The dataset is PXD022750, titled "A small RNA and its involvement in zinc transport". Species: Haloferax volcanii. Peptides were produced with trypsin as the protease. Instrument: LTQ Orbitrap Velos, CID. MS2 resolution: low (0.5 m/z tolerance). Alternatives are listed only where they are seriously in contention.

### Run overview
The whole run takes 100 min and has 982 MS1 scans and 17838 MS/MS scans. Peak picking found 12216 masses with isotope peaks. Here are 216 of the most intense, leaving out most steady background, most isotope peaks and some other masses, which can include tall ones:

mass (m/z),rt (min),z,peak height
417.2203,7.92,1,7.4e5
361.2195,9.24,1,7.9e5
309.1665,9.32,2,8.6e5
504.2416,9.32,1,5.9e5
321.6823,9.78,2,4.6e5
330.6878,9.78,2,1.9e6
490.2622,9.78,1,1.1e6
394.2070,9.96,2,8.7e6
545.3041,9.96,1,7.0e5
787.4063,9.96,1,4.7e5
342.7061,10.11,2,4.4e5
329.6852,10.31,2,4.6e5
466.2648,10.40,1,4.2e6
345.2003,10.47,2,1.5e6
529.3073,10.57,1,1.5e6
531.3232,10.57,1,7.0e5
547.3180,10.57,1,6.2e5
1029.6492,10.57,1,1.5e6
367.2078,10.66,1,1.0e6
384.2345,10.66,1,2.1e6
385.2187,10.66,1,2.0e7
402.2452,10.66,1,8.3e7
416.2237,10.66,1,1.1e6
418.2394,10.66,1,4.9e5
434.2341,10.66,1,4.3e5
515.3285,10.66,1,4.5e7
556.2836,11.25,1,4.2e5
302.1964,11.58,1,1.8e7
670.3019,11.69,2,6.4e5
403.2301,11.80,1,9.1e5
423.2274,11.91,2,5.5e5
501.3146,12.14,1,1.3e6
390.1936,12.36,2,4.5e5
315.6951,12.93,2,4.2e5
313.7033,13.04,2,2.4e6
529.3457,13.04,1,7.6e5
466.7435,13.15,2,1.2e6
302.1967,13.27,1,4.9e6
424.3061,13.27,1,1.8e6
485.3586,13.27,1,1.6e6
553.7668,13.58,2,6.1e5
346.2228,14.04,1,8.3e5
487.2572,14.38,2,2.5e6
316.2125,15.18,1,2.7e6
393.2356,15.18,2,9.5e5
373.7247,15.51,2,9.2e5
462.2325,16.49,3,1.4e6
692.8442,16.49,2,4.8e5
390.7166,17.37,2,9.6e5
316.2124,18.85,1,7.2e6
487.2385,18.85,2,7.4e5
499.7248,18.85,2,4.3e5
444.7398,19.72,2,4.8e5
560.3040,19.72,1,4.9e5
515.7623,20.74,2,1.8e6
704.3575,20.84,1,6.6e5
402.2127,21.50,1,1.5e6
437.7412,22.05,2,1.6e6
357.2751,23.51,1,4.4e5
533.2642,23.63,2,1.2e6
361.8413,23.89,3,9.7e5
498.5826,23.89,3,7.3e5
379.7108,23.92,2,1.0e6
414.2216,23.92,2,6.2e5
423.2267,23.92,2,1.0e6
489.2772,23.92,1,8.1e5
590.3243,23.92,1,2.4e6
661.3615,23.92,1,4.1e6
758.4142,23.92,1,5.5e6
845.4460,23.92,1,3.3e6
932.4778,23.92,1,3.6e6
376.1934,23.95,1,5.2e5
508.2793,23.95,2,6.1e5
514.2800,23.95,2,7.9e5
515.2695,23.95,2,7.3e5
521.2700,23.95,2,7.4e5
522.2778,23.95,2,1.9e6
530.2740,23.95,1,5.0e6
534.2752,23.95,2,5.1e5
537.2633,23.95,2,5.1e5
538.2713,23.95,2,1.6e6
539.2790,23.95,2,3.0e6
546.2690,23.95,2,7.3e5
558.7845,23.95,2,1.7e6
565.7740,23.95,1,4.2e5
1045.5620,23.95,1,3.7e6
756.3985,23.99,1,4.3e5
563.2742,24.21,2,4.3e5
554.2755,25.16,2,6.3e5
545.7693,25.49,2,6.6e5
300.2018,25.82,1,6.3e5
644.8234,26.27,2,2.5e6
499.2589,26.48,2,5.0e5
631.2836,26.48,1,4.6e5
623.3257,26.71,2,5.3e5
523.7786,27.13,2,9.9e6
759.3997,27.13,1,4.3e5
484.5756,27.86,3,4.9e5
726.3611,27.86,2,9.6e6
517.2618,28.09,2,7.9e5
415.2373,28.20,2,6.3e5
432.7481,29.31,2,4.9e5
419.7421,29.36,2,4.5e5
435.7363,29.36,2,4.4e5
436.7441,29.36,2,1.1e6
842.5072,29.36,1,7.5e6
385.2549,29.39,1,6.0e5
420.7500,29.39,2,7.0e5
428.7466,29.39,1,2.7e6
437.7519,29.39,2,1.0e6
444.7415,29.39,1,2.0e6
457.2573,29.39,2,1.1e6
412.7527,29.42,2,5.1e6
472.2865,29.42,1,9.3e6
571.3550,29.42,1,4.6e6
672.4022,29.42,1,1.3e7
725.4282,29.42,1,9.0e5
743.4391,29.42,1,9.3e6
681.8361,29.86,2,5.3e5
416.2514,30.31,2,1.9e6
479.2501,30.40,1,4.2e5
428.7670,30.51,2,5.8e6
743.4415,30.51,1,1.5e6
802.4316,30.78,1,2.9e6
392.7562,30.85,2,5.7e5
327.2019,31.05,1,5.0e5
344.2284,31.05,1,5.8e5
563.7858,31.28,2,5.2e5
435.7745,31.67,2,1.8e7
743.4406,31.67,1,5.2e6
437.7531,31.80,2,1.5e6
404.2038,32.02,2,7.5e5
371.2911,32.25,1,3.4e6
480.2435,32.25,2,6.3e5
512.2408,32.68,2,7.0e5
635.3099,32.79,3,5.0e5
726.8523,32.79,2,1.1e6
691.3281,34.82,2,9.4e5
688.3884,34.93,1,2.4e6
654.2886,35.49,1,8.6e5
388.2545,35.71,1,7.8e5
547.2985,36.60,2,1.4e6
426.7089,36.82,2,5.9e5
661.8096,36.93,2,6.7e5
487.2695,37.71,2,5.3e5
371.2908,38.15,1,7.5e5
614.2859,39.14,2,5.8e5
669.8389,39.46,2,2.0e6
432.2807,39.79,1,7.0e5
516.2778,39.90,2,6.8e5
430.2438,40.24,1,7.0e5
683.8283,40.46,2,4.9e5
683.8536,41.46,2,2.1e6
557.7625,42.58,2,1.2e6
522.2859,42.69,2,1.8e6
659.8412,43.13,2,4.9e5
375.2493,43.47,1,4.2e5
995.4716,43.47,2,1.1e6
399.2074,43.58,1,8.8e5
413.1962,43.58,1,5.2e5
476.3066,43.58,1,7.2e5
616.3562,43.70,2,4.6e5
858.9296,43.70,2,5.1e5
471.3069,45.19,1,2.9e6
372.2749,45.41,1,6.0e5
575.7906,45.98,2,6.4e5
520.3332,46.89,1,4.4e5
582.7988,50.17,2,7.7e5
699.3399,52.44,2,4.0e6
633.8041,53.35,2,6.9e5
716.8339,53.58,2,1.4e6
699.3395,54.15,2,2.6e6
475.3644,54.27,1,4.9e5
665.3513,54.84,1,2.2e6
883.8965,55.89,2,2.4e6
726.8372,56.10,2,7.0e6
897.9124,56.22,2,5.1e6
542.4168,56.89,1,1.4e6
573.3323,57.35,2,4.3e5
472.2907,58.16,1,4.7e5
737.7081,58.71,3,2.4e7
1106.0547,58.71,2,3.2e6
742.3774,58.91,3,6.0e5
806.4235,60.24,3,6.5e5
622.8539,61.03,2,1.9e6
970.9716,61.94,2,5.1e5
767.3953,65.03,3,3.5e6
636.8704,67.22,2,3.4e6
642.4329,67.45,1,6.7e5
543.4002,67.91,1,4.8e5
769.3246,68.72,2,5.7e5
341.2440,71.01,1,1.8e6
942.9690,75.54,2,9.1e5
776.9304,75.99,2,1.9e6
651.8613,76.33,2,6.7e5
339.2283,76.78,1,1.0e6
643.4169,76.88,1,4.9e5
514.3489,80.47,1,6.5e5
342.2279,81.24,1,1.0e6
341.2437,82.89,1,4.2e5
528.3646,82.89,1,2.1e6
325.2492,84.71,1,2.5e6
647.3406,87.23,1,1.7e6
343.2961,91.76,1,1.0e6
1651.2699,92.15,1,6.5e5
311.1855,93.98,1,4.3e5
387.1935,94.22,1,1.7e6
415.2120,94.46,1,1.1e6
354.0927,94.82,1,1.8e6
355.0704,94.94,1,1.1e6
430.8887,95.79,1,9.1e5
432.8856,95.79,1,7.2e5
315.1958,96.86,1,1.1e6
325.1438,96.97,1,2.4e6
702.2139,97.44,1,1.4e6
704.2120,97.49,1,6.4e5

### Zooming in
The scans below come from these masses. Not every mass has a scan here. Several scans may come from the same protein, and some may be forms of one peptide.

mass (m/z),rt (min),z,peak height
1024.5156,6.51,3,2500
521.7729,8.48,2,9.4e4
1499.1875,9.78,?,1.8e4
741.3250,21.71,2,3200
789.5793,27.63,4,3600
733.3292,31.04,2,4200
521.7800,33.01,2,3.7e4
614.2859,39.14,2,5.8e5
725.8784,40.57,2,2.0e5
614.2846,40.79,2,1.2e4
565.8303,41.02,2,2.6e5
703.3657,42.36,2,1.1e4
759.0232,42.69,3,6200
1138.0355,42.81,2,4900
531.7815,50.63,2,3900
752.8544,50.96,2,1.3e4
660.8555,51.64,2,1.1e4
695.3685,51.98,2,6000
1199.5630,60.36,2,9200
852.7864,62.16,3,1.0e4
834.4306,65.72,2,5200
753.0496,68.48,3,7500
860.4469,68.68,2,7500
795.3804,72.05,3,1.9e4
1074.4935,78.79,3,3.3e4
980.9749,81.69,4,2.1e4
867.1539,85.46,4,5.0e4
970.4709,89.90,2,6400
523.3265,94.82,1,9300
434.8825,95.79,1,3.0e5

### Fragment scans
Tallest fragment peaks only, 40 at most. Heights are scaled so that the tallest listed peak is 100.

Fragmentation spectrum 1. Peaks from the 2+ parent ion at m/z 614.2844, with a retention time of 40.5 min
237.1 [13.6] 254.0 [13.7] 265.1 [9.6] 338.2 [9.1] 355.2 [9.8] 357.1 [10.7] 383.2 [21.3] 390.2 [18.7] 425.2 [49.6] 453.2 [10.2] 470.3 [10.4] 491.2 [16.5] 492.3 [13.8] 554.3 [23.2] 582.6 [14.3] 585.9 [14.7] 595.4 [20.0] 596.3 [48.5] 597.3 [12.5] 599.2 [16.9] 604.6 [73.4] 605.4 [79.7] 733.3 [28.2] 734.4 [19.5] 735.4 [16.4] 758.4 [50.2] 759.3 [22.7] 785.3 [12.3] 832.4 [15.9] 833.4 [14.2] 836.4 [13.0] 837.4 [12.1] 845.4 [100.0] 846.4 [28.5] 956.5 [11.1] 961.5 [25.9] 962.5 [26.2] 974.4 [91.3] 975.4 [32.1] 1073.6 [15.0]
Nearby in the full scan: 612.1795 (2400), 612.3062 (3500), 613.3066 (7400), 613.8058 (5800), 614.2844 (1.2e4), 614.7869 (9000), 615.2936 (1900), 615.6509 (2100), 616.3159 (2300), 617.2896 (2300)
Labelled peaks:
254.0: b(3)
338.2: y(2)
355.2: a(4)
383.2: b(4)
425.2: y(3)
470.3: b(5)
554.3: y(4)
585.9: y(10)++
605.4: precursor-H2O++
758.4: y(6)
759.3: y(6) 13C
785.3: b(8)-H2O
845.4: y(7)
846.4: y(7) 13C
956.5: y(8)-H2O
974.4: y(8)
975.4: y(8) 13C
1073.6: y(9)
Interpretation: GPVESFGESYR, very high
From: DUF7847 domain-containing protein (FQA18_11845, A0A558G9K8)

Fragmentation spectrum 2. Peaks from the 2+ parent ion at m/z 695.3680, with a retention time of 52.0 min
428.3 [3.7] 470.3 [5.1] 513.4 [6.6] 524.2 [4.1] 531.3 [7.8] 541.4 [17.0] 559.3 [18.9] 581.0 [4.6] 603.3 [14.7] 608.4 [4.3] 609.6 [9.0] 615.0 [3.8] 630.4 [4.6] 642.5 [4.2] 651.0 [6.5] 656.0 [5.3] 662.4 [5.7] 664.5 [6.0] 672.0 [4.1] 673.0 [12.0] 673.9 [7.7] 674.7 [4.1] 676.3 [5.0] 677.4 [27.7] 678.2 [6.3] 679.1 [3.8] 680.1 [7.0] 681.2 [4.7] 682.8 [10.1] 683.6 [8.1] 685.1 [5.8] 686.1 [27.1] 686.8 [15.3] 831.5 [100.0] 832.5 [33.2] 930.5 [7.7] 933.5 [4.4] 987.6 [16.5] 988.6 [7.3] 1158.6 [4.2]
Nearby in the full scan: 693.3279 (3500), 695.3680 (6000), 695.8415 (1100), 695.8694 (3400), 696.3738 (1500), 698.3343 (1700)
Labelled peaks:
541.4: b(6)-H2O
559.3: b(6)
603.3: y(6)-NH3 or y(12)++
686.1: precursor-H2O++
831.5: y(8)
832.5: y(8) 13C
930.5: y(9)
987.6: y(10)
1158.6: b(12)
Interpretation: IASMGVPNAFAVGR, very high
From: M48 family metalloprotease (JK351_17645, A0A8T5CSE8)

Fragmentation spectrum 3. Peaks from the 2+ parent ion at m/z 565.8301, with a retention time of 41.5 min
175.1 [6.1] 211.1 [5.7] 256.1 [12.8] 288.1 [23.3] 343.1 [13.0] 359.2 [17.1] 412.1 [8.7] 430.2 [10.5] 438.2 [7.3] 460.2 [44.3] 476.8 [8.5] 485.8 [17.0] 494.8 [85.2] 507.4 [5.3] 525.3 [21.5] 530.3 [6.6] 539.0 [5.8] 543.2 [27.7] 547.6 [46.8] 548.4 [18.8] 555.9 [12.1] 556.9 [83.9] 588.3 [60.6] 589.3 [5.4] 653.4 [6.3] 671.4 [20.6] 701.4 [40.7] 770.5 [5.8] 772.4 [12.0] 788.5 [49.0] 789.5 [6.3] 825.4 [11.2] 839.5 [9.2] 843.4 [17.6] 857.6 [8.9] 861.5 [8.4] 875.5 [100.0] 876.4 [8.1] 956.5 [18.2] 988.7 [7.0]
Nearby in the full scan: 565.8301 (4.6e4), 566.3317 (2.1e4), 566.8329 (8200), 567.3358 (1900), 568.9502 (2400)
Labelled peaks:
175.1: y(1)
256.1: b(3)
288.1: y(2)
343.1: b(4)
359.2: y(3)
412.1: b(5)-H2O
430.2: b(5)
438.2: y(8)++
460.2: y(4)
485.8: y(9)-H2O++
494.8: y(9)++
525.3: b(6)-H2O
530.3: y(10)++
543.2: b(6)
556.9: precursor-H2O++
588.3: y(5)
589.3: y(5) 13C
653.4: b(7)-H2O
671.4: b(7)
701.4: y(6)
770.5: y(7)-H2O
772.4: b(8)
788.5: y(7)
789.5: y(7) 13C
825.4: b(9)-H2O
843.4: b(9)
875.5: y(8)
876.4: y(8) 13C
956.5: b(10)
988.7: y(9)
Interpretation: AAISSLQTALR, very high
From: DUF7847 domain-containing protein (FQA18_11845, A0A558G9K8)

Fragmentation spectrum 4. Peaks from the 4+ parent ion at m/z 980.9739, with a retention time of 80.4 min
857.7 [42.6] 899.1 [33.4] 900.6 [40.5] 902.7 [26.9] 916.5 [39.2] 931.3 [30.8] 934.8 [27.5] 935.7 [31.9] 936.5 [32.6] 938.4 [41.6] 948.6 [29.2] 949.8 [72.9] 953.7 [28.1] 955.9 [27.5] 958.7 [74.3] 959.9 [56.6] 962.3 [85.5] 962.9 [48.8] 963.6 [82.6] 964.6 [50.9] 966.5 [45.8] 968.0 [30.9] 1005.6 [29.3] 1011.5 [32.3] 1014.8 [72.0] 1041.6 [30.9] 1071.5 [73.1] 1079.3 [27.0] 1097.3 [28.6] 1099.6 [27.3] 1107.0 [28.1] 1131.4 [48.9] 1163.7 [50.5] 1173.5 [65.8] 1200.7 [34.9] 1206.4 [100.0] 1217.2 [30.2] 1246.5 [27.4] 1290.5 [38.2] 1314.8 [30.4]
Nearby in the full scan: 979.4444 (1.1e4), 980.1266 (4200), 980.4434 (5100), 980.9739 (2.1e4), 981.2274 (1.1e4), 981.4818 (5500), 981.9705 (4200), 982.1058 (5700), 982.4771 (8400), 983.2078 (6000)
Labelled peaks: nothing assigned
Interpretation: none found

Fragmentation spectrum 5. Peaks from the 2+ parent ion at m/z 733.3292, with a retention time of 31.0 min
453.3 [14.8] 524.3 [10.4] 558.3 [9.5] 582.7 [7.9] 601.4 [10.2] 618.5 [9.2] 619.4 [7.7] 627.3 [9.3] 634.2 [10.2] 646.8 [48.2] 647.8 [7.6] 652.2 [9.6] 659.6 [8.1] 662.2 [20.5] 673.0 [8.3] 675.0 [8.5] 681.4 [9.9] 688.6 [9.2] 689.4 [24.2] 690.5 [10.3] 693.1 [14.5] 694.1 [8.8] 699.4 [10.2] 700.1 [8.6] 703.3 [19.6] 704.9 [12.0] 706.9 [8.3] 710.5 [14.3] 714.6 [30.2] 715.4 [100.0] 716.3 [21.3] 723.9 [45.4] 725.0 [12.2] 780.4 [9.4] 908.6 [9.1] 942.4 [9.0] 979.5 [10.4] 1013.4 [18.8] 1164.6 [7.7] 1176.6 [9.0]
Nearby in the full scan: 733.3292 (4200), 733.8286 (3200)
Labelled peaks:
453.3: y(3)
524.3: y(4)
558.3: b(5)
582.7: y(10)++
646.8: y(11)++
723.9: precursor-H2O++
780.4: y(6)
908.6: y(7)
942.4: b(8)
979.5: y(8)
1013.4: b(9)
1164.6: y(10)
1176.6: b(10)
Interpretation: [Acetyl]-MQGQAQQQAYDR, very high
From: Proteasome subunit alpha 1 (psmA1, Q9V2V6)

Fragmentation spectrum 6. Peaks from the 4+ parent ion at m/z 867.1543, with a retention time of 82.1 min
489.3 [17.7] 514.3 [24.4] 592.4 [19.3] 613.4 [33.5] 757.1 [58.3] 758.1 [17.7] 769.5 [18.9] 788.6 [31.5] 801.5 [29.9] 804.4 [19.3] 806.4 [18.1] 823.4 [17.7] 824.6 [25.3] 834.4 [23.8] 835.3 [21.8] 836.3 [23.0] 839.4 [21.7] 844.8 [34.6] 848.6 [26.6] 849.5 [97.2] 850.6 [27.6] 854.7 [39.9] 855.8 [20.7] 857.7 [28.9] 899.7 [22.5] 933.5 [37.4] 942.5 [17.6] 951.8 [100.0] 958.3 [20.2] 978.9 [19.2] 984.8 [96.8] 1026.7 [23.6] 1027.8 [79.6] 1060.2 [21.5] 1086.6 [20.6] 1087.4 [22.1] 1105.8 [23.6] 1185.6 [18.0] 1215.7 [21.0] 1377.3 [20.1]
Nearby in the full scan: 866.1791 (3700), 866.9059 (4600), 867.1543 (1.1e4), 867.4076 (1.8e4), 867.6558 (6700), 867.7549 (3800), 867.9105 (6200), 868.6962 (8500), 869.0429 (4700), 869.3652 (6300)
Labelled peaks:
514.3: y(4)
592.4: b(6)-H2O
613.4: y(5)
769.5: y(7)
899.7: b(25)+++
951.8: b(27)+++
984.8: b(28)+++
1027.8: y(9) or b(29)+++
1060.2: b(30)+++
1377.3: b(26)++
Interpretation: SRHDGGEFAAGLDAYTGEVIDM[Oxidation]EEEGVVEPLR as its M+1 isotope, very low
From: Thermosome subunit 1 (cct1, O30561), if the peptide is right

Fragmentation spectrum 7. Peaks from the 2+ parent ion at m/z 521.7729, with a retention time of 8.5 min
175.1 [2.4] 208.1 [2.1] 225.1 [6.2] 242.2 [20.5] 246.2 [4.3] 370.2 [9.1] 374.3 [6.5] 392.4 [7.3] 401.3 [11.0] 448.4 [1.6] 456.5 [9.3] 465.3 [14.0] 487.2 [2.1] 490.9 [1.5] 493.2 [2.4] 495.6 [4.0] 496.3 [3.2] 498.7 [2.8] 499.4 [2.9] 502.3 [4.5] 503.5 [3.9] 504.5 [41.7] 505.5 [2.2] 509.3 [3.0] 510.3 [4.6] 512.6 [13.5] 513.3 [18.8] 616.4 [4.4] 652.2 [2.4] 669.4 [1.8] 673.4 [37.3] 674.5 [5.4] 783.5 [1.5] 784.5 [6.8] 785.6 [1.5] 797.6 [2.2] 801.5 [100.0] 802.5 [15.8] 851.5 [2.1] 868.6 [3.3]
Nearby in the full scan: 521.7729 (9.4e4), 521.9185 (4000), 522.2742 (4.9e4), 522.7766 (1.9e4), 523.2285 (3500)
Labelled peaks:
175.1: y(1)
225.1: b(2)-NH3
242.2: b(2)
246.2: y(2)
370.2: b(3)
374.3: y(3)
401.3: y(7)++
465.3: y(8)++
502.3: y(4)
512.6: precursor-H2O++
616.4: y(5)
669.4: b(6)
673.4: y(6)
674.5: y(6) 13C
784.5: y(7)-NH3
785.6: y(7)-NH3 13C
801.5: y(7)
802.5: y(7) 13C
851.5: b(8)-NH3
868.6: b(8)
Interpretation: IQQGNQQAR, very high
From: M48 family metalloprotease (JK351_17645, A0A8T5CSE8)

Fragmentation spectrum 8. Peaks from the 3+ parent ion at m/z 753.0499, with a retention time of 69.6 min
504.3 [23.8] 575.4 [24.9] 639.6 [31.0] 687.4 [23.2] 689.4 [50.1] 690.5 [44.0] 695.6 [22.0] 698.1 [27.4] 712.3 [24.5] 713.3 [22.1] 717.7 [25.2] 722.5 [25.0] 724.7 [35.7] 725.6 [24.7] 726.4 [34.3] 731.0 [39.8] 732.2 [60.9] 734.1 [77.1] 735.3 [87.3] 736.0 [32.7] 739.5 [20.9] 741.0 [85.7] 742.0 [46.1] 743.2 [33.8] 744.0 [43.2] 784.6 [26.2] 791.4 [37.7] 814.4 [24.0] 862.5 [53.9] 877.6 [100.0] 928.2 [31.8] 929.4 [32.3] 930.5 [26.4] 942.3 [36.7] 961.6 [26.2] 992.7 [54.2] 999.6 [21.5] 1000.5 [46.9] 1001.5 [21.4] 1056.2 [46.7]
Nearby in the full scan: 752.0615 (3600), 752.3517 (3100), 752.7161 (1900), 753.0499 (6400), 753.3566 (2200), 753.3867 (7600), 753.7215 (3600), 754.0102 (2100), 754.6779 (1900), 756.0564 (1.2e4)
Labelled peaks:
504.3: b(5)
575.4: y(5)
690.5: y(6)
734.1: y(14)++ or b(15)++
784.6: b(16)++ or y(15)++
791.4: b(8)
862.5: y(8)
877.6: b(18)++ or y(17)++
942.3: y(18)++
961.6: y(9)
992.7: y(19)++
999.6: b(20)++
1056.2: b(21)++
Interpretation: SGETEDATIAHLAVATDAPFIK, very high
From: Enolase (eno, A0A6C0V3F4)

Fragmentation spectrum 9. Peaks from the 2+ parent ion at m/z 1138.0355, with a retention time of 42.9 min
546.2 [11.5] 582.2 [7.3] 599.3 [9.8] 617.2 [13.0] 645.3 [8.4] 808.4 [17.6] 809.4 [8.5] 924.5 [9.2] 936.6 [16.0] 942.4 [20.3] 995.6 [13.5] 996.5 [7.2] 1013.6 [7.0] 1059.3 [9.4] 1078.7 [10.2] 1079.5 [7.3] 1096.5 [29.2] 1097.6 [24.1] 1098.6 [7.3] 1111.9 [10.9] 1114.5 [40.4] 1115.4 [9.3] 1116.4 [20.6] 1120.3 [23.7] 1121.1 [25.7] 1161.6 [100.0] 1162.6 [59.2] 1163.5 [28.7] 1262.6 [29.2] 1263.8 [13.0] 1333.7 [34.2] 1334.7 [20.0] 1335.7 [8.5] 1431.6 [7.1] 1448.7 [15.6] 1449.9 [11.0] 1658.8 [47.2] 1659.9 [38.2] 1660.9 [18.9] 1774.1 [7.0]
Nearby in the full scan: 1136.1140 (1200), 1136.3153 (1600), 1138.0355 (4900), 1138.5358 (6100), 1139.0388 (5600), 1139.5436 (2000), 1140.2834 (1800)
Labelled peaks:
546.2: y(4)
599.3: b(7)-H2O
617.2: b(7)
645.3: y(5)
808.4: y(6)
924.5: b(10)-H2O
936.6: y(8)
942.4: b(10)
1013.6: b(11)
1059.3: y(20)++
1078.7: y(21)-H2O++
1096.5: b(12)-H2O
1097.6: b(12)-H2O 13C
1114.5: b(12)
1115.4: b(12) 13C
1161.6: y(10)
1162.6: y(10) 13C
1262.6: y(11)
1333.7: y(12)
1334.7: y(12) 13C
1431.6: y(13)-NH3
1448.7: y(13)
1449.9: y(13) 13C
1658.8: y(15)
1659.9: y(15) 13C
Interpretation: TGAGNTDPLDATPQGAYVNQER, very high
From: SHOCT domain-containing protein (FQA18_19055, A0A558FRS6)

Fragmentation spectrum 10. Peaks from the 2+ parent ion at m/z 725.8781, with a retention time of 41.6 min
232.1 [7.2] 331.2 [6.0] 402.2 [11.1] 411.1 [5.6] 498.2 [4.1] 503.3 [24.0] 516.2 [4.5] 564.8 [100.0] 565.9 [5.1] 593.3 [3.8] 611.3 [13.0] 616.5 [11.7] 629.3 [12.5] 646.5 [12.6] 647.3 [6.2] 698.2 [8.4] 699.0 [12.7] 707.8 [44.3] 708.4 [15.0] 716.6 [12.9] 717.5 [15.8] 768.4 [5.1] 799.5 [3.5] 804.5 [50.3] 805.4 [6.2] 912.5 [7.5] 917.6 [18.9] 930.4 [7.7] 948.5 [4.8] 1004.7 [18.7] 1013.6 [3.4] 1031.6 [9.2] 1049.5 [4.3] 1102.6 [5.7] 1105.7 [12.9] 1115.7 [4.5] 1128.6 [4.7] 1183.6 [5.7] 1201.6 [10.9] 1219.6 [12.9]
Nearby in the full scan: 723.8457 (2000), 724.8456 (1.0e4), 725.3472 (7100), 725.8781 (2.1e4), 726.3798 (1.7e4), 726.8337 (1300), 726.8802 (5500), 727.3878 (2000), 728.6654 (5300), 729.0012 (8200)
Labelled peaks:
232.1: y(2)
331.2: y(3)
402.2: y(4)
503.3: y(5)
516.2: b(7)-H2O
616.5: y(6)
629.3: b(8)-H2O
647.3: b(8)
717.5: y(7)
804.5: y(8)
805.4: y(8) 13C
917.6: y(9)
930.4: b(11)-H2O
948.5: b(11)
1004.7: y(10)
1031.6: b(12)-H2O
1049.5: b(12)
1102.6: b(13)-H2O
1105.7: y(11)
1201.6: b(14)-H2O
1219.6: b(14)
Interpretation: GGSGSTSLSTLTAVGR, very high
From: DUF7847 domain-containing protein (FQA18_11845, A0A558G9K8)

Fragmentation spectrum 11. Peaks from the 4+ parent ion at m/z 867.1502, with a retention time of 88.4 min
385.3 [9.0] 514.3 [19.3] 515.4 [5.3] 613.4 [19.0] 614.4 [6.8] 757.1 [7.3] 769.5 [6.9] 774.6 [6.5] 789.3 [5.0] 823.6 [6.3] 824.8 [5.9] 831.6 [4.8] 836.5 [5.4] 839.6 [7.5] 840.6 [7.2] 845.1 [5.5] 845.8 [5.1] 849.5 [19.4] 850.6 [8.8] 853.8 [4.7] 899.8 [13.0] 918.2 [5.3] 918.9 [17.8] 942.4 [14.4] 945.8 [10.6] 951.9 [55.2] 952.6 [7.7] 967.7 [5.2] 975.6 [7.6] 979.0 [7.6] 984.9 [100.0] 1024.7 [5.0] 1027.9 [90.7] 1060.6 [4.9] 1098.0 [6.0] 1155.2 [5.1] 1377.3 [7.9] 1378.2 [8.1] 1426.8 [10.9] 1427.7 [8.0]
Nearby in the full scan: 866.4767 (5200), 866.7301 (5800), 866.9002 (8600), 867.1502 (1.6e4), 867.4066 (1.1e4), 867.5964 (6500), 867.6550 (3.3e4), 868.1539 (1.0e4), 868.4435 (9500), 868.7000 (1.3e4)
Labelled peaks:
385.3: y(3)
514.3: y(4)
613.4: y(5)
614.4: y(5) 13C
769.5: y(7)
853.8: b(17)++
899.8: b(25)+++ or y(16)-H2O++
945.8: b(27)-H2O+++
951.9: b(27)+++
984.9: b(28)+++
1024.7: b(20)++
1027.9: b(29)+++
Interpretation: SR[Deamidated]HDGGEFAAGLDAYTGEVIDM[Oxidation]EEEGVVEPLR, very low
From: Thermosome subunit 1 (cct1, O30561), if the peptide is right

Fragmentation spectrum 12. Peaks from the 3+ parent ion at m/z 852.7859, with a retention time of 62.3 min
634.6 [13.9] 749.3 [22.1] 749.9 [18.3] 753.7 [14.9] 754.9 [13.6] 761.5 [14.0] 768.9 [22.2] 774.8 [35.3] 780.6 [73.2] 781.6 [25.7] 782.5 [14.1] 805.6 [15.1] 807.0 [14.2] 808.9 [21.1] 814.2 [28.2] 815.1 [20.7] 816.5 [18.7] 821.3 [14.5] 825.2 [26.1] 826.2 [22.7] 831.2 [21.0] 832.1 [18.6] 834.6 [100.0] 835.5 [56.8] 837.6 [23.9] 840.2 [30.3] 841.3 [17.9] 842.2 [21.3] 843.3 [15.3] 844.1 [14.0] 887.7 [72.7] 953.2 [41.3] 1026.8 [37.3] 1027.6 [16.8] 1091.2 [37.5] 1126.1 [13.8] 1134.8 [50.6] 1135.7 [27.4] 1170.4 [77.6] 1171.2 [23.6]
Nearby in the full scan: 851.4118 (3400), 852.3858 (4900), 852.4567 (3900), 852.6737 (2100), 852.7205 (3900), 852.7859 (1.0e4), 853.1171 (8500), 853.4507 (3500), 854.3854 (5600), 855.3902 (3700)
Labelled peaks: nothing assigned
Interpretation: not identified

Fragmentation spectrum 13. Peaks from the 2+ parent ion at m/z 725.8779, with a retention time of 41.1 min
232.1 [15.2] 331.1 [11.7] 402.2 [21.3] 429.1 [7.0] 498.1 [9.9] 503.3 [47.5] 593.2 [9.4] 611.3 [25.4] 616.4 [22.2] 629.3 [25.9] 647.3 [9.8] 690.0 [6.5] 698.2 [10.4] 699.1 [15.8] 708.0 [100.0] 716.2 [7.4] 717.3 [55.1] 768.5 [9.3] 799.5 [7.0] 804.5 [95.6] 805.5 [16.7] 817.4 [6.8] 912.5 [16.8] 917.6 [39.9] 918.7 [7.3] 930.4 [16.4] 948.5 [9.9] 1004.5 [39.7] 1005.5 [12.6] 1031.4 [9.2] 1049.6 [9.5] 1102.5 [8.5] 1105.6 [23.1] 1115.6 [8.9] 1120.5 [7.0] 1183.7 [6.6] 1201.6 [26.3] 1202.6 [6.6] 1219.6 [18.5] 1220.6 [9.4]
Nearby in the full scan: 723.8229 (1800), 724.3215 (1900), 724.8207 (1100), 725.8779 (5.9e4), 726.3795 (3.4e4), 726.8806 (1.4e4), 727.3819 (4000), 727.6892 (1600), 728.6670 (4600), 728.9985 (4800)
The same precursor as scan 10 and at about the same time. The peaks in common include scan 10's y(3), y(4), y(5), y(6), y(8), y(9), y(10) and y(11).
Labelled peaks:
232.1: y(2)
331.1: y(3)
402.2: y(4)
429.1: b(6)-H2O
503.3: y(5)
616.4: y(6)
629.3: b(8)-H2O
647.3: b(8)
716.2: b(9)-H2O
804.5: y(8)
805.5: y(8) 13C
817.4: b(10)-H2O
917.6: y(9)
918.7: y(9) 13C
930.4: b(11)-H2O
948.5: b(11)
1004.5: y(10)
1005.5: y(10) 13C
1031.4: b(12)-H2O
1049.6: b(12)
1102.5: b(13)-H2O
1105.6: y(11)
1120.5: b(13)
1201.6: b(14)-H2O
1202.6: b(14)-H2O 13C
1219.6: b(14)
1220.6: b(14) 13C
Interpretation: GGSGSTSLSTLTAVGR, very high
From: DUF7847 domain-containing protein (FQA18_11845, A0A558G9K8)

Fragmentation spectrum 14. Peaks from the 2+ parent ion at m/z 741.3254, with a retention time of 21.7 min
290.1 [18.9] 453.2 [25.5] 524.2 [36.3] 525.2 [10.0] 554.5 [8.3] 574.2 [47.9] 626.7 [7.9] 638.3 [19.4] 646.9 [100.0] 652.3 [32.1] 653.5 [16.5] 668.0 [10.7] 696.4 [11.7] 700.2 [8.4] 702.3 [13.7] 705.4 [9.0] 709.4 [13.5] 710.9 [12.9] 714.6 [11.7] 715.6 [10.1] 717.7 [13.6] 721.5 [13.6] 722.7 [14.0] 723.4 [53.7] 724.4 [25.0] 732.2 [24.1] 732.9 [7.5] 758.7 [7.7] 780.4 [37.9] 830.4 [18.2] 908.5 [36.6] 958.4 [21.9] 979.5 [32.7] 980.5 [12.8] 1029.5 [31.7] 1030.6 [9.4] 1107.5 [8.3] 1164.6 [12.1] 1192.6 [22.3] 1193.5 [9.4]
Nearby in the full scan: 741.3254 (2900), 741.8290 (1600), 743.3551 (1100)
Relative to scan 5, this peptide measures about 15.99 Da heavier. Recurring here: that scan's y(3), y(4), y(6), y(7), y(8), y(10) and y(11)++. Shifted by that mass: that scan's b(5) to 574.2, b(8) to 958.4, b(9) to 1029.5, b(10) to 1192.6.
Labelled peaks:
290.1: a(2) or y(2)
453.2: y(3)
524.2: y(4)
525.2: y(4) 13C
554.5: y(9)++
574.2: b(5)
646.9: y(11)++
652.3: y(5)
653.5: y(5) 13C
702.3: b(6)
732.2: precursor-H2O++
780.4: y(6)
830.4: b(7)
908.5: y(7)
958.4: b(8)
979.5: y(8)
980.5: y(8) 13C
1029.5: b(9)
1030.6: b(9) 13C
1107.5: y(9)
1164.6: y(10)
1192.6: b(10)
1193.5: b(10) 13C
Interpretation: [Acetyl]-M[Oxidation]QGQAQQQAYDR, very high
From: Proteasome subunit alpha 1 (psmA1, Q9V2V6)

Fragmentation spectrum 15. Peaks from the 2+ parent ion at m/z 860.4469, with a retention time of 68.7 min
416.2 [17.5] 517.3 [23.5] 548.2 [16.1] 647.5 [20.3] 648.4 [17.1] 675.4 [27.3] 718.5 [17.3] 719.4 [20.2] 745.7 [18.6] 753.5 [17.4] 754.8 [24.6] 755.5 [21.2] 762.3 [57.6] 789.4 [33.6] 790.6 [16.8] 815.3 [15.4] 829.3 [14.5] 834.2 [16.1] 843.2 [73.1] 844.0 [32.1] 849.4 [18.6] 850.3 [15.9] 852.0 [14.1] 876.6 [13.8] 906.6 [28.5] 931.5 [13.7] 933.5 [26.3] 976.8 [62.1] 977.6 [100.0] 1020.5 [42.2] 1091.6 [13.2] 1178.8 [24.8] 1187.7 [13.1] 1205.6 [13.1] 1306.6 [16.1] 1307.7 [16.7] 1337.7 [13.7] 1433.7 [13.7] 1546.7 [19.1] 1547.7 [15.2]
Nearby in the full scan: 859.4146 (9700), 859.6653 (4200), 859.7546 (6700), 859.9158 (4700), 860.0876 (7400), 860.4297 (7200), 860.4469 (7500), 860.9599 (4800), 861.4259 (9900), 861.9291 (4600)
Labelled peaks:
548.2: y(4)
647.5: y(5)
718.5: y(6)
789.4: y(7)
790.6: y(7) 13C
931.5: b(9)
1306.6: y(12)
Interpretation: TQAIESATEAAVM[Oxidation]ILR, high
From: Thermosome subunit 1 (cct1, O30561)

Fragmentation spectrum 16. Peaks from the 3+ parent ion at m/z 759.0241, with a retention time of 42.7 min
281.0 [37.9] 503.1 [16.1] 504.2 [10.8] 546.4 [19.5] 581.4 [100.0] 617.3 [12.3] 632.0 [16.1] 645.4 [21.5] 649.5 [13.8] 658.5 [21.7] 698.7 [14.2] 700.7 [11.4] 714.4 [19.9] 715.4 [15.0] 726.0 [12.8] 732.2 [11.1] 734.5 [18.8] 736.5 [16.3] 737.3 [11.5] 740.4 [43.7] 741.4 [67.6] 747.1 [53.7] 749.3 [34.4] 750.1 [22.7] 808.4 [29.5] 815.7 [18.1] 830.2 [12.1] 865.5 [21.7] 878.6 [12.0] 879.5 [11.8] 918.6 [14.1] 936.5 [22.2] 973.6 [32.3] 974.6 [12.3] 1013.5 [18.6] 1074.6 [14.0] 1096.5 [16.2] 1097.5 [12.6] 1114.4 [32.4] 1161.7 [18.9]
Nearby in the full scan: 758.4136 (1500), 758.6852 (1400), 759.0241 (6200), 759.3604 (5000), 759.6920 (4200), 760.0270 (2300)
Same neutral mass as scan 9, in a different charge state and at about the same time. The peaks in common include that scan's b(7), b(11), b(12), y(4), y(5), y(6), y(8) and y(10).
Labelled peaks:
546.4: y(4)
581.4: y(10)++
617.3: b(7)
632.0: y(11)++
645.4: y(5)
658.5: y(12)-H2O++
714.4: b(8)
734.5: b(16)++
808.4: y(6)
830.2: y(15)++
865.5: b(18)++
878.6: y(16)-H2O++
879.5: y(7)
936.5: y(8)
1013.5: b(11)
1096.5: b(12)-H2O
1097.5: b(12)-H2O 13C
1114.4: b(12)
1161.7: y(10)
Interpretation: TGAGNTDPLDATPQGAYVNQER, high
From: SHOCT domain-containing protein (FQA18_19055, A0A558FRS6)

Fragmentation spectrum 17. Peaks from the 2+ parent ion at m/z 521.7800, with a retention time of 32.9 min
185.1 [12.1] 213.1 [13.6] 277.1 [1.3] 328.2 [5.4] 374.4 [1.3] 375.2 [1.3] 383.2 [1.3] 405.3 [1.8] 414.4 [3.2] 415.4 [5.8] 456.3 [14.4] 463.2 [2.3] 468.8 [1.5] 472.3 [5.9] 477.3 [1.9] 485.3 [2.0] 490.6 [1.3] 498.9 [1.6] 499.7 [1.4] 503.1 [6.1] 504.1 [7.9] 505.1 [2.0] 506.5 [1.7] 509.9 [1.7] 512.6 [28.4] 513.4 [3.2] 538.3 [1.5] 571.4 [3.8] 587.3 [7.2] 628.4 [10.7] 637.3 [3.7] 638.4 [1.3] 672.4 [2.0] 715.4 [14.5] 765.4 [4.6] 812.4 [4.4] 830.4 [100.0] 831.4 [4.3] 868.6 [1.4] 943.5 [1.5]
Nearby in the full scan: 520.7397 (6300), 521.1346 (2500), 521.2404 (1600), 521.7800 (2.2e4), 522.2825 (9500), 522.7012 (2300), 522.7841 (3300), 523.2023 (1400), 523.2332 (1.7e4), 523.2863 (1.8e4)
Labelled peaks:
185.1: a(2)
213.1: b(2)
328.2: b(3)
415.4: b(4)
456.3: y(4)
463.2: y(9)-H2O++
472.3: b(5)
512.6: precursor-H2O++
571.4: y(5)
587.3: b(6)
628.4: y(6)
715.4: y(7)
812.4: y(8)-H2O
830.4: y(8)
831.4: y(8) 13C
Interpretation: VIDSGDPLAR, very high
From: M48 family metalloprotease (JK351_17645, A0A8T5CSE8)

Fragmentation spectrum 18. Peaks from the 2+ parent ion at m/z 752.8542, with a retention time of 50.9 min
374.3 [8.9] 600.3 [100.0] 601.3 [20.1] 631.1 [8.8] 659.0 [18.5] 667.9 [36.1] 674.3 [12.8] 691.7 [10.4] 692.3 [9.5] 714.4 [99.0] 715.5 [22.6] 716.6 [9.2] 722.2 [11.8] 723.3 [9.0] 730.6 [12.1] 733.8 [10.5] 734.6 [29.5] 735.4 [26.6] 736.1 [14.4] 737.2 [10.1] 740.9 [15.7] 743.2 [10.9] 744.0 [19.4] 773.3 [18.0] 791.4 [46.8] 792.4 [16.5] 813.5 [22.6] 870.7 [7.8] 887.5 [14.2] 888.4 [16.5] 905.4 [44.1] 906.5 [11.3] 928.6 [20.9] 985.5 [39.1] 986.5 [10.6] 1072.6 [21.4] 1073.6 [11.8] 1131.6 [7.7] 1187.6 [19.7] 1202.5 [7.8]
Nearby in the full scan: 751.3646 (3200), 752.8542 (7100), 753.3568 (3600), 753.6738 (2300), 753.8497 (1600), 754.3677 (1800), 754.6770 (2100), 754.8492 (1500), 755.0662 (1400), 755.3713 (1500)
Labelled peaks:
374.3: y(3)
600.3: y(5)
601.3: y(5) 13C
659.0: y(12)-H2O++
667.9: y(12)++
674.3: b(7)-H2O
692.3: b(7)
714.4: y(6)
715.5: y(6) 13C
744.0: precursor-H2O++
773.3: b(8)-H2O
791.4: b(8)
792.4: b(8) 13C
813.5: y(7)
887.5: b(9)-H2O
888.4: b(9)-NH3
905.4: b(9)
906.5: b(9) 13C
928.6: y(8)
985.5: y(9)
986.5: y(9) 13C
1072.6: y(10)
1073.6: y(10) 13C
1131.6: b(11)
1187.6: y(11)
1202.5: b(12)
Interpretation: GLFDSGDVNPEAQR, very high
From: SHOCT domain-containing protein (FQA18_19055, A0A558FRS6)

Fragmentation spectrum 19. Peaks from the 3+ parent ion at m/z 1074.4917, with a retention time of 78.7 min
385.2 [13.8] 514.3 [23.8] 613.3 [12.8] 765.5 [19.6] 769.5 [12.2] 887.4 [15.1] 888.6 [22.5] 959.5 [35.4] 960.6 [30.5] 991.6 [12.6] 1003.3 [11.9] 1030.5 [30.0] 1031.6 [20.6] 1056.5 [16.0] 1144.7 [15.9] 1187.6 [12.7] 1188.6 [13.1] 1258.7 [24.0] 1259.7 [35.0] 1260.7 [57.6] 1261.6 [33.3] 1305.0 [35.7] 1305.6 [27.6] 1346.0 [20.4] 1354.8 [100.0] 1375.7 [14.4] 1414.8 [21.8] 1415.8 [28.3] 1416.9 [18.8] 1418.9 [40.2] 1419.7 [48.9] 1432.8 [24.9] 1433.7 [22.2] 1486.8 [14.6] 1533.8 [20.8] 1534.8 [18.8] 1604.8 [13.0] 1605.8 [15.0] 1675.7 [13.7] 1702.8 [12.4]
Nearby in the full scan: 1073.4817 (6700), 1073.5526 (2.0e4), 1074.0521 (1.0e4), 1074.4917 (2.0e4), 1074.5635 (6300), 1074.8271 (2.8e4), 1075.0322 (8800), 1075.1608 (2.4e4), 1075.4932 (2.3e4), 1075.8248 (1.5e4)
Labelled peaks:
385.2: y(3) or y(7)++
514.3: y(4)
613.3: y(5)
769.5: y(7)
959.5: y(17)++
1305.0: b(13) or b(25)++
1346.0: b(26)-H2O++
1354.8: b(26)++
1418.9: y(12)
1533.8: y(29)-H2O++
Interpretation: HDGGEFAAGLDAYTGEVIDM[Oxidation]EEEGVVEPLR, low
From: Thermosome subunit 1 (cct1, O30561), if the peptide is right

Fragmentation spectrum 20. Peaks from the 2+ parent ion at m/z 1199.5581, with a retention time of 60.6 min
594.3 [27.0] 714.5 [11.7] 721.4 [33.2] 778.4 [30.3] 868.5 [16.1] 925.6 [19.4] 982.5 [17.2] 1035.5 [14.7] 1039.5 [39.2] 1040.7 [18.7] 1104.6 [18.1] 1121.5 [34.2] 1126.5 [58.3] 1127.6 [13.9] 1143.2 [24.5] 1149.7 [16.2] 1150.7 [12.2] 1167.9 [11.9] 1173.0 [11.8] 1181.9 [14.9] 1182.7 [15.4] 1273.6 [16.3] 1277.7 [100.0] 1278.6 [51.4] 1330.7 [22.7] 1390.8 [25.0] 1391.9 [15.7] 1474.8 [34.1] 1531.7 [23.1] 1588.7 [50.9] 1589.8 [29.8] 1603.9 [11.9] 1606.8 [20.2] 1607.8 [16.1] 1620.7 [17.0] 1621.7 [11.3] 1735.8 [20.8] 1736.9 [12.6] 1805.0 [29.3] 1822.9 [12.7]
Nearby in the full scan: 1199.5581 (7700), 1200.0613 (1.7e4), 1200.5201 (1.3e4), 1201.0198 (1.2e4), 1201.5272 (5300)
Labelled peaks:
594.3: y(6)
778.4: y(8)
868.5: y(18)-H2O++
925.6: y(19)-H2O++
1035.5: y(11)
1104.6: b(11)-NH3
1121.5: b(11)
1149.7: y(12)
1150.7: y(12) 13C
1277.7: y(14)
1278.6: y(14) 13C
1390.8: y(15)
1391.9: y(15) 13C
1606.8: y(17)
1607.8: y(17) 13C
1620.7: b(17)
1621.7: b(17) 13C
1805.0: b(19)
Interpretation: AADGSENFSEIGANSAVAISM[Oxidation]AAAK, high
From: Enolase (eno, A0A6C0V3F4)

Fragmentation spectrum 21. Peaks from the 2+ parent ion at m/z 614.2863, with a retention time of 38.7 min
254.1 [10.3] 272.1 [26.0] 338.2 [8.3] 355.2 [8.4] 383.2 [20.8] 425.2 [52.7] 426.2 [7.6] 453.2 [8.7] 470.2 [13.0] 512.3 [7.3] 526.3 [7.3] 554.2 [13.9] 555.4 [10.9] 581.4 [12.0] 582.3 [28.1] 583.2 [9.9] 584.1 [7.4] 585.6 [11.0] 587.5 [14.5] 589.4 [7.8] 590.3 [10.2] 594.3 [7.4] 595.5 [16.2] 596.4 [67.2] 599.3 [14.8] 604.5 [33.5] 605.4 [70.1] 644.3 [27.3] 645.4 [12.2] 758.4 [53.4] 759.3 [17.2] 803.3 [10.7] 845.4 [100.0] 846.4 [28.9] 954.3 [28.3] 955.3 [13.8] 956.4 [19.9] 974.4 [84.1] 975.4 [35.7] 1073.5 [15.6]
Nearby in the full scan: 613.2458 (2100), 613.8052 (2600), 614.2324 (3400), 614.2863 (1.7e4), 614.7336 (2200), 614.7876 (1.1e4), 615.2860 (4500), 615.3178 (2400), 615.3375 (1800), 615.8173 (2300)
Same precursor as scan 1, but 2 min earlier. Recurring here: scan 1's b(5), y(2), y(3), y(4), y(6), y(7), y(8) and y(9).
Labelled peaks:
254.1: b(3)
338.2: y(2)
355.2: a(4)
383.2: b(4)
425.2: y(3)
426.2: y(3) 13C
470.2: b(5)
554.2: y(4)
589.4: a(6)
594.3: y(5)-NH3
599.3: b(6)-H2O
605.4: precursor-H2O++
758.4: y(6)
759.3: y(6) 13C
803.3: b(8)
845.4: y(7)
846.4: y(7) 13C
956.4: y(8)-H2O
974.4: y(8)
975.4: y(8) 13C
1073.5: y(9)
Interpretation: GPVESFGESYR, very high
From: DUF7847 domain-containing protein (FQA18_11845, A0A558G9K8)

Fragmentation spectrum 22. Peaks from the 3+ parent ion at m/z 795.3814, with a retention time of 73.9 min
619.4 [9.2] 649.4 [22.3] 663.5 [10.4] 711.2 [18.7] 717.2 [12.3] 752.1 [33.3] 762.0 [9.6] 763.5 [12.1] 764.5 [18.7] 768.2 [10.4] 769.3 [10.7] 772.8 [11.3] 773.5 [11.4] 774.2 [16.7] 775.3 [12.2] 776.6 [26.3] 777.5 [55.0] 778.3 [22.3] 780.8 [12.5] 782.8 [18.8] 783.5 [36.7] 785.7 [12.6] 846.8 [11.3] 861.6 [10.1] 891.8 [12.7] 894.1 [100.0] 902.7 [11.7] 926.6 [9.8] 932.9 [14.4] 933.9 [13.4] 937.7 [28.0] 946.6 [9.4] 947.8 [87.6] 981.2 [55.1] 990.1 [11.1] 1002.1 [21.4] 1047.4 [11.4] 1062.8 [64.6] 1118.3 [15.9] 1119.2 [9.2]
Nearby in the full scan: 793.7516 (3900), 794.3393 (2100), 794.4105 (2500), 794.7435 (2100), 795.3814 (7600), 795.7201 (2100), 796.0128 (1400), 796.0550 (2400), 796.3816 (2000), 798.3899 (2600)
Labelled peaks:
774.2: b(8)-H2O
861.6: y(9)
894.1: b(19)-H2O++
926.6: y(19)++
946.6: b(20)++
1047.4: b(22)++
1062.8: y(22)++
Interpretation: AADGSENFSEIGANSAVAISMAAAK as its M+2 isotope, moderate
From: Enolase (eno, A0A6C0V3F4), if the peptide is right

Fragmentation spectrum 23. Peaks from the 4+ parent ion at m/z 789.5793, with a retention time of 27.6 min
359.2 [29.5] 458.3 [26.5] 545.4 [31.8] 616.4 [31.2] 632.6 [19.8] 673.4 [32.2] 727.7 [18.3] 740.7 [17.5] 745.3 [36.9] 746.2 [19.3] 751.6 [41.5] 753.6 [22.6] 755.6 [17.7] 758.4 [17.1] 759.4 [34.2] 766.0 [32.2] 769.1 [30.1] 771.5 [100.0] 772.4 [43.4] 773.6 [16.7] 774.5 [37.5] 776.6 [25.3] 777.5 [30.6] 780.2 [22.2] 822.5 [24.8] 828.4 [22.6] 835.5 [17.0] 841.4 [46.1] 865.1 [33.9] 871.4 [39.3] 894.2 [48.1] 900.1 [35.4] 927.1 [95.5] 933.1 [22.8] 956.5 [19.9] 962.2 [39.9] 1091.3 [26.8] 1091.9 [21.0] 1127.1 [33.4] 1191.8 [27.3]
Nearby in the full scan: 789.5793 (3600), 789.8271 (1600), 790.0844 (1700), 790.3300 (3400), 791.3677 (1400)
Labelled peaks:
359.2: y(3)
458.3: y(4)
545.4: y(5)
616.4: y(6)
673.4: y(7)
774.5: y(8)
828.4: b(23)+++
871.4: b(25)+++
900.1: b(26)+++
933.1: b(27)+++
956.5: y(10)-H2O
962.2: b(28)+++
1091.3: b(20)++
1127.1: b(21)++
1191.8: b(22)++
Interpretation: TDM[Oxidation]SDDRGDTDGPRTEDADDAETGASVSPR, high
From: YihY family inner membrane protein (FQA18_14750, A0A558G831)

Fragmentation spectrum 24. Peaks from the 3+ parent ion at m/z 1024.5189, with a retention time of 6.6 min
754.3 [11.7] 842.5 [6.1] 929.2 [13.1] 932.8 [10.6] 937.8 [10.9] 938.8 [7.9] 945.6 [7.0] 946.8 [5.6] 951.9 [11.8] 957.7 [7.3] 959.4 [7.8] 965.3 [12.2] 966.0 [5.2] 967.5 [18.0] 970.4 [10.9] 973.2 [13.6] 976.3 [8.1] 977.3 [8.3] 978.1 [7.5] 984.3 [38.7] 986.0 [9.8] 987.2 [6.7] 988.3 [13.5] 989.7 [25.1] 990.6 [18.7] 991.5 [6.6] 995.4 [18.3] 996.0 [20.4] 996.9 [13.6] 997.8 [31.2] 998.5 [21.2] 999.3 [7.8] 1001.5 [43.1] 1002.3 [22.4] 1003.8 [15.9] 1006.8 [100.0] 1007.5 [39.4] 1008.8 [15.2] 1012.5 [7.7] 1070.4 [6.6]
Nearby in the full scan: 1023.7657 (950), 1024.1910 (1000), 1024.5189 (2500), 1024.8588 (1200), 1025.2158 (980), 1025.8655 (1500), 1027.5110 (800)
Labelled peaks: nothing assigned
Interpretation: none found

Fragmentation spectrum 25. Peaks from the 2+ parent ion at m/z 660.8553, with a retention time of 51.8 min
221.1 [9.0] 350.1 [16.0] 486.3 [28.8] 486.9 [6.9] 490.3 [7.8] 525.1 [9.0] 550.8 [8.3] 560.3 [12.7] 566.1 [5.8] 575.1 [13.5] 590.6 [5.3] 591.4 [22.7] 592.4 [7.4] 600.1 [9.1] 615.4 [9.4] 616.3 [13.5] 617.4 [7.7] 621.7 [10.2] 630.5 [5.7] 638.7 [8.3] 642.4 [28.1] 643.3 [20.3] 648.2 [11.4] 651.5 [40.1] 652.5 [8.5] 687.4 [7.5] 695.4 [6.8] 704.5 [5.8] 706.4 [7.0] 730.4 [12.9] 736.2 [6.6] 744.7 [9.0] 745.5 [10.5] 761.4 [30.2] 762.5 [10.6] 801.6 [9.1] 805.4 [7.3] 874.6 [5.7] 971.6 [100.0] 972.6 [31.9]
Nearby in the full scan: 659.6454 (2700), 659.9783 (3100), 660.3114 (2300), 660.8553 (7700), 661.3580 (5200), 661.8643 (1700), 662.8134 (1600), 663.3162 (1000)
Labelled peaks:
221.1: b(2)
350.1: b(3)
486.3: y(9)++
550.8: y(10)++
560.3: b(5)
591.4: y(5)
592.4: y(5) 13C
651.5: precursor-H2O++
687.4: y(6)-NH3
704.5: y(6)
730.4: b(7)
761.4: y(7)
762.5: y(7) 13C
874.6: y(8)
971.6: y(9)
972.6: y(9) 13C
Interpretation: YGEPIGIETLTK, very high
From: Proteasome subunit alpha 1 (psmA1, Q9V2V6)

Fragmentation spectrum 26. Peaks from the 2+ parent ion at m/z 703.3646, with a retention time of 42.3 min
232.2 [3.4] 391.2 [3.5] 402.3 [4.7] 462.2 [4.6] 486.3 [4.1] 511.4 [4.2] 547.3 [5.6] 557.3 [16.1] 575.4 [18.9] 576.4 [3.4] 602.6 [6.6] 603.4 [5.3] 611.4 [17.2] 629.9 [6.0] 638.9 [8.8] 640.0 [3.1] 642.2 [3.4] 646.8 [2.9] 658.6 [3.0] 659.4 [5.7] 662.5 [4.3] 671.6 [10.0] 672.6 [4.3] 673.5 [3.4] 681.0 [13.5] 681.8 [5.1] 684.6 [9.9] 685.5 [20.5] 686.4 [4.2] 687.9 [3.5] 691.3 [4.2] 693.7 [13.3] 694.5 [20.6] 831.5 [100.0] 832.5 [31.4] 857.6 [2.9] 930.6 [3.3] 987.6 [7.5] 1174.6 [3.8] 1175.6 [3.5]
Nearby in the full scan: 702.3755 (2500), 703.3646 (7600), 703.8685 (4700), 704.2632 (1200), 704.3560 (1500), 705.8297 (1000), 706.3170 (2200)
Compared with scan 2, this peptide measures about 15.99 Da heavier. The peaks in common include scan 2's y(8) and y(9). Shifted by that mass: that scan's b(6) to 575.4, b(12) to 1174.6.
Labelled peaks:
232.2: y(2)
402.3: y(4)
547.3: a(6)
557.3: b(6)-H2O
575.4: b(6)
576.4: b(6) 13C
611.4: y(12)++
694.5: precursor-H2O++
831.5: y(8)
832.5: y(8) 13C
857.6: b(9)
930.6: y(9)
1174.6: b(12)
Interpretation: IASM[Oxidation]GVPNAFAVGR, very high
From: M48 family metalloprotease (JK351_17645, A0A8T5CSE8)

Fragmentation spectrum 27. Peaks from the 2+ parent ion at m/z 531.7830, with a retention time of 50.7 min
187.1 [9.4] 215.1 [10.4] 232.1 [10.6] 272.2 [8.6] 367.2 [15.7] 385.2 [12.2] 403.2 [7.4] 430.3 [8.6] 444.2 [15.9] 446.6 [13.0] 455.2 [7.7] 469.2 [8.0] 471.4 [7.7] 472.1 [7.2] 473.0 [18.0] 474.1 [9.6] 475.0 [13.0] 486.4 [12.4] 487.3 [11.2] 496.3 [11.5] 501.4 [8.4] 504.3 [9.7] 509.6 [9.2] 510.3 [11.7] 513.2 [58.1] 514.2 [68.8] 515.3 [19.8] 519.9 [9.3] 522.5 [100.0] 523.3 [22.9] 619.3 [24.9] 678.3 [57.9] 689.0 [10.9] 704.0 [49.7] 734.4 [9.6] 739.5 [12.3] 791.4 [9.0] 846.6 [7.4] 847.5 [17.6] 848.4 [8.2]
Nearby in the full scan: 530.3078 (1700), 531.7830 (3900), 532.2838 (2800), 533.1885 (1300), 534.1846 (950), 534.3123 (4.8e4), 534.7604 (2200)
Labelled peaks:
215.1: y(2)-NH3
232.1: y(2)
272.2: b(3)
367.2: b(4)-H2O
385.2: b(4)
444.2: y(4)
446.6: y(8)++
504.3: a(5)
514.2: y(5)-NH3 or b(5)-H2O
522.5: precursor-H2O++
619.3: b(6)
678.3: y(6)
791.4: y(7)
Interpretation: GITIFSPDGR, very high
From: Proteasome subunit alpha 1 (psmA1, Q9V2V6)

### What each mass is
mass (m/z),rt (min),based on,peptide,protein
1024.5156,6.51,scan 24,unlabelled,-
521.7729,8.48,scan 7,IQQGNQQAR,M48 family metalloprotease (A0A8T5CSE8)
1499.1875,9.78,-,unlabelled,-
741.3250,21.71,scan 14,[Acetyl]-M[Oxidation]QGQAQQQAYDR,psmA1
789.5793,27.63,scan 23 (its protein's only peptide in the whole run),TDM[Oxidation]SDDRGDTDGPRTEDADDAETGASVSPR,YihY family inner membrane protein (A0A558G831) (rests on one peptide)
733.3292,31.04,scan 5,[Acetyl]-MQGQAQQQAYDR,psmA1
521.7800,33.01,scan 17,VIDSGDPLAR,M48 family metalloprotease (A0A8T5CSE8)
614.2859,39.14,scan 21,GPVESFGESYR,DUF7847 domain-containing protein (A0A558G9K8)
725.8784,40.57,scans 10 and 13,GGSGSTSLSTLTAVGR,DUF7847 domain-containing protein (A0A558G9K8)
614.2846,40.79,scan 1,GPVESFGESYR,DUF7847 domain-containing protein (A0A558G9K8)
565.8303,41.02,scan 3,AAISSLQTALR,DUF7847 domain-containing protein (A0A558G9K8)
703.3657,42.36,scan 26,IASM[Oxidation]GVPNAFAVGR,M48 family metalloprotease (A0A8T5CSE8)
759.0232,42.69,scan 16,TGAGNTDPLDATPQGAYVNQER,SHOCT domain-containing protein (A0A558FRS6)
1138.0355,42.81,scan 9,TGAGNTDPLDATPQGAYVNQER,SHOCT domain-containing protein (A0A558FRS6)
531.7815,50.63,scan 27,GITIFSPDGR,psmA1
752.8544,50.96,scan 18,GLFDSGDVNPEAQR,SHOCT domain-containing protein (A0A558FRS6)
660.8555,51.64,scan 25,YGEPIGIETLTK,psmA1
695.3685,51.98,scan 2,IASMGVPNAFAVGR,M48 family metalloprotease (A0A8T5CSE8)
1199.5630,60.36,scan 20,AADGSENFSEIGANSAVAISM[Oxidation]AAAK,eno
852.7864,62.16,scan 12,unlabelled,-
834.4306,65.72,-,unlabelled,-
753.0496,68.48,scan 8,SGETEDATIAHLAVATDAPFIK,eno
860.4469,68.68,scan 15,TQAIESATEAAVM[Oxidation]ILR,cct1
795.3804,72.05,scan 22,AADGSENFSEIGANSAVAISMAAAK as its M+2 isotope (uncertain),"eno, if the peptide is right"
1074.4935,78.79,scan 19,HDGGEFAAGLDAYTGEVIDM[Oxidation]EEEGVVEPLR (uncertain),"cct1, if the peptide is right"
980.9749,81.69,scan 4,unlabelled,-
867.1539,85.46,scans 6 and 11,SRHDGGEFAAGLDAYTGEVIDM[Oxidation]EEEGVVEPLR as its M+1 isotope (only a guess),"cct1, if the peptide is right"
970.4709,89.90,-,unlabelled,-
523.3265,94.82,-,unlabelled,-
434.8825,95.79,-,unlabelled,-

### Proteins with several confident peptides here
- Scans 1, 3, 10, 13 and 21: 3 peptides of DUF7847 domain-containing protein (FQA18_11845, A0A558G9K8). These scans cover residues 2-12, 75-90 and 180-190 of its 306 residues.
- Scans 2, 7, 17 and 26: 3 peptides of M48 family metalloprotease (JK351_17645, A0A8T5CSE8). These scans cover residues 87-100, 205-214 and 219-227 of its 286 residues.
- Scans 5, 14, 25 and 27: 3 peptides of Proteasome subunit alpha 1 (psmA1, Q9V2V6). These scans cover residues 1-22 and 105-116 of its 252 residues.
- Scans 8 and 20: 2 peptides of Enolase (eno, A0A6C0V3F4). These scans cover residues 86-110 and 355-376 of its 399 residues. Scan 22 may belong here too.
- Scans 9, 16 and 18: 2 peptides of SHOCT domain-containing protein (FQA18_19055, A0A558FRS6). These scans cover residues 2-15 and 188-209 of its 382 residues.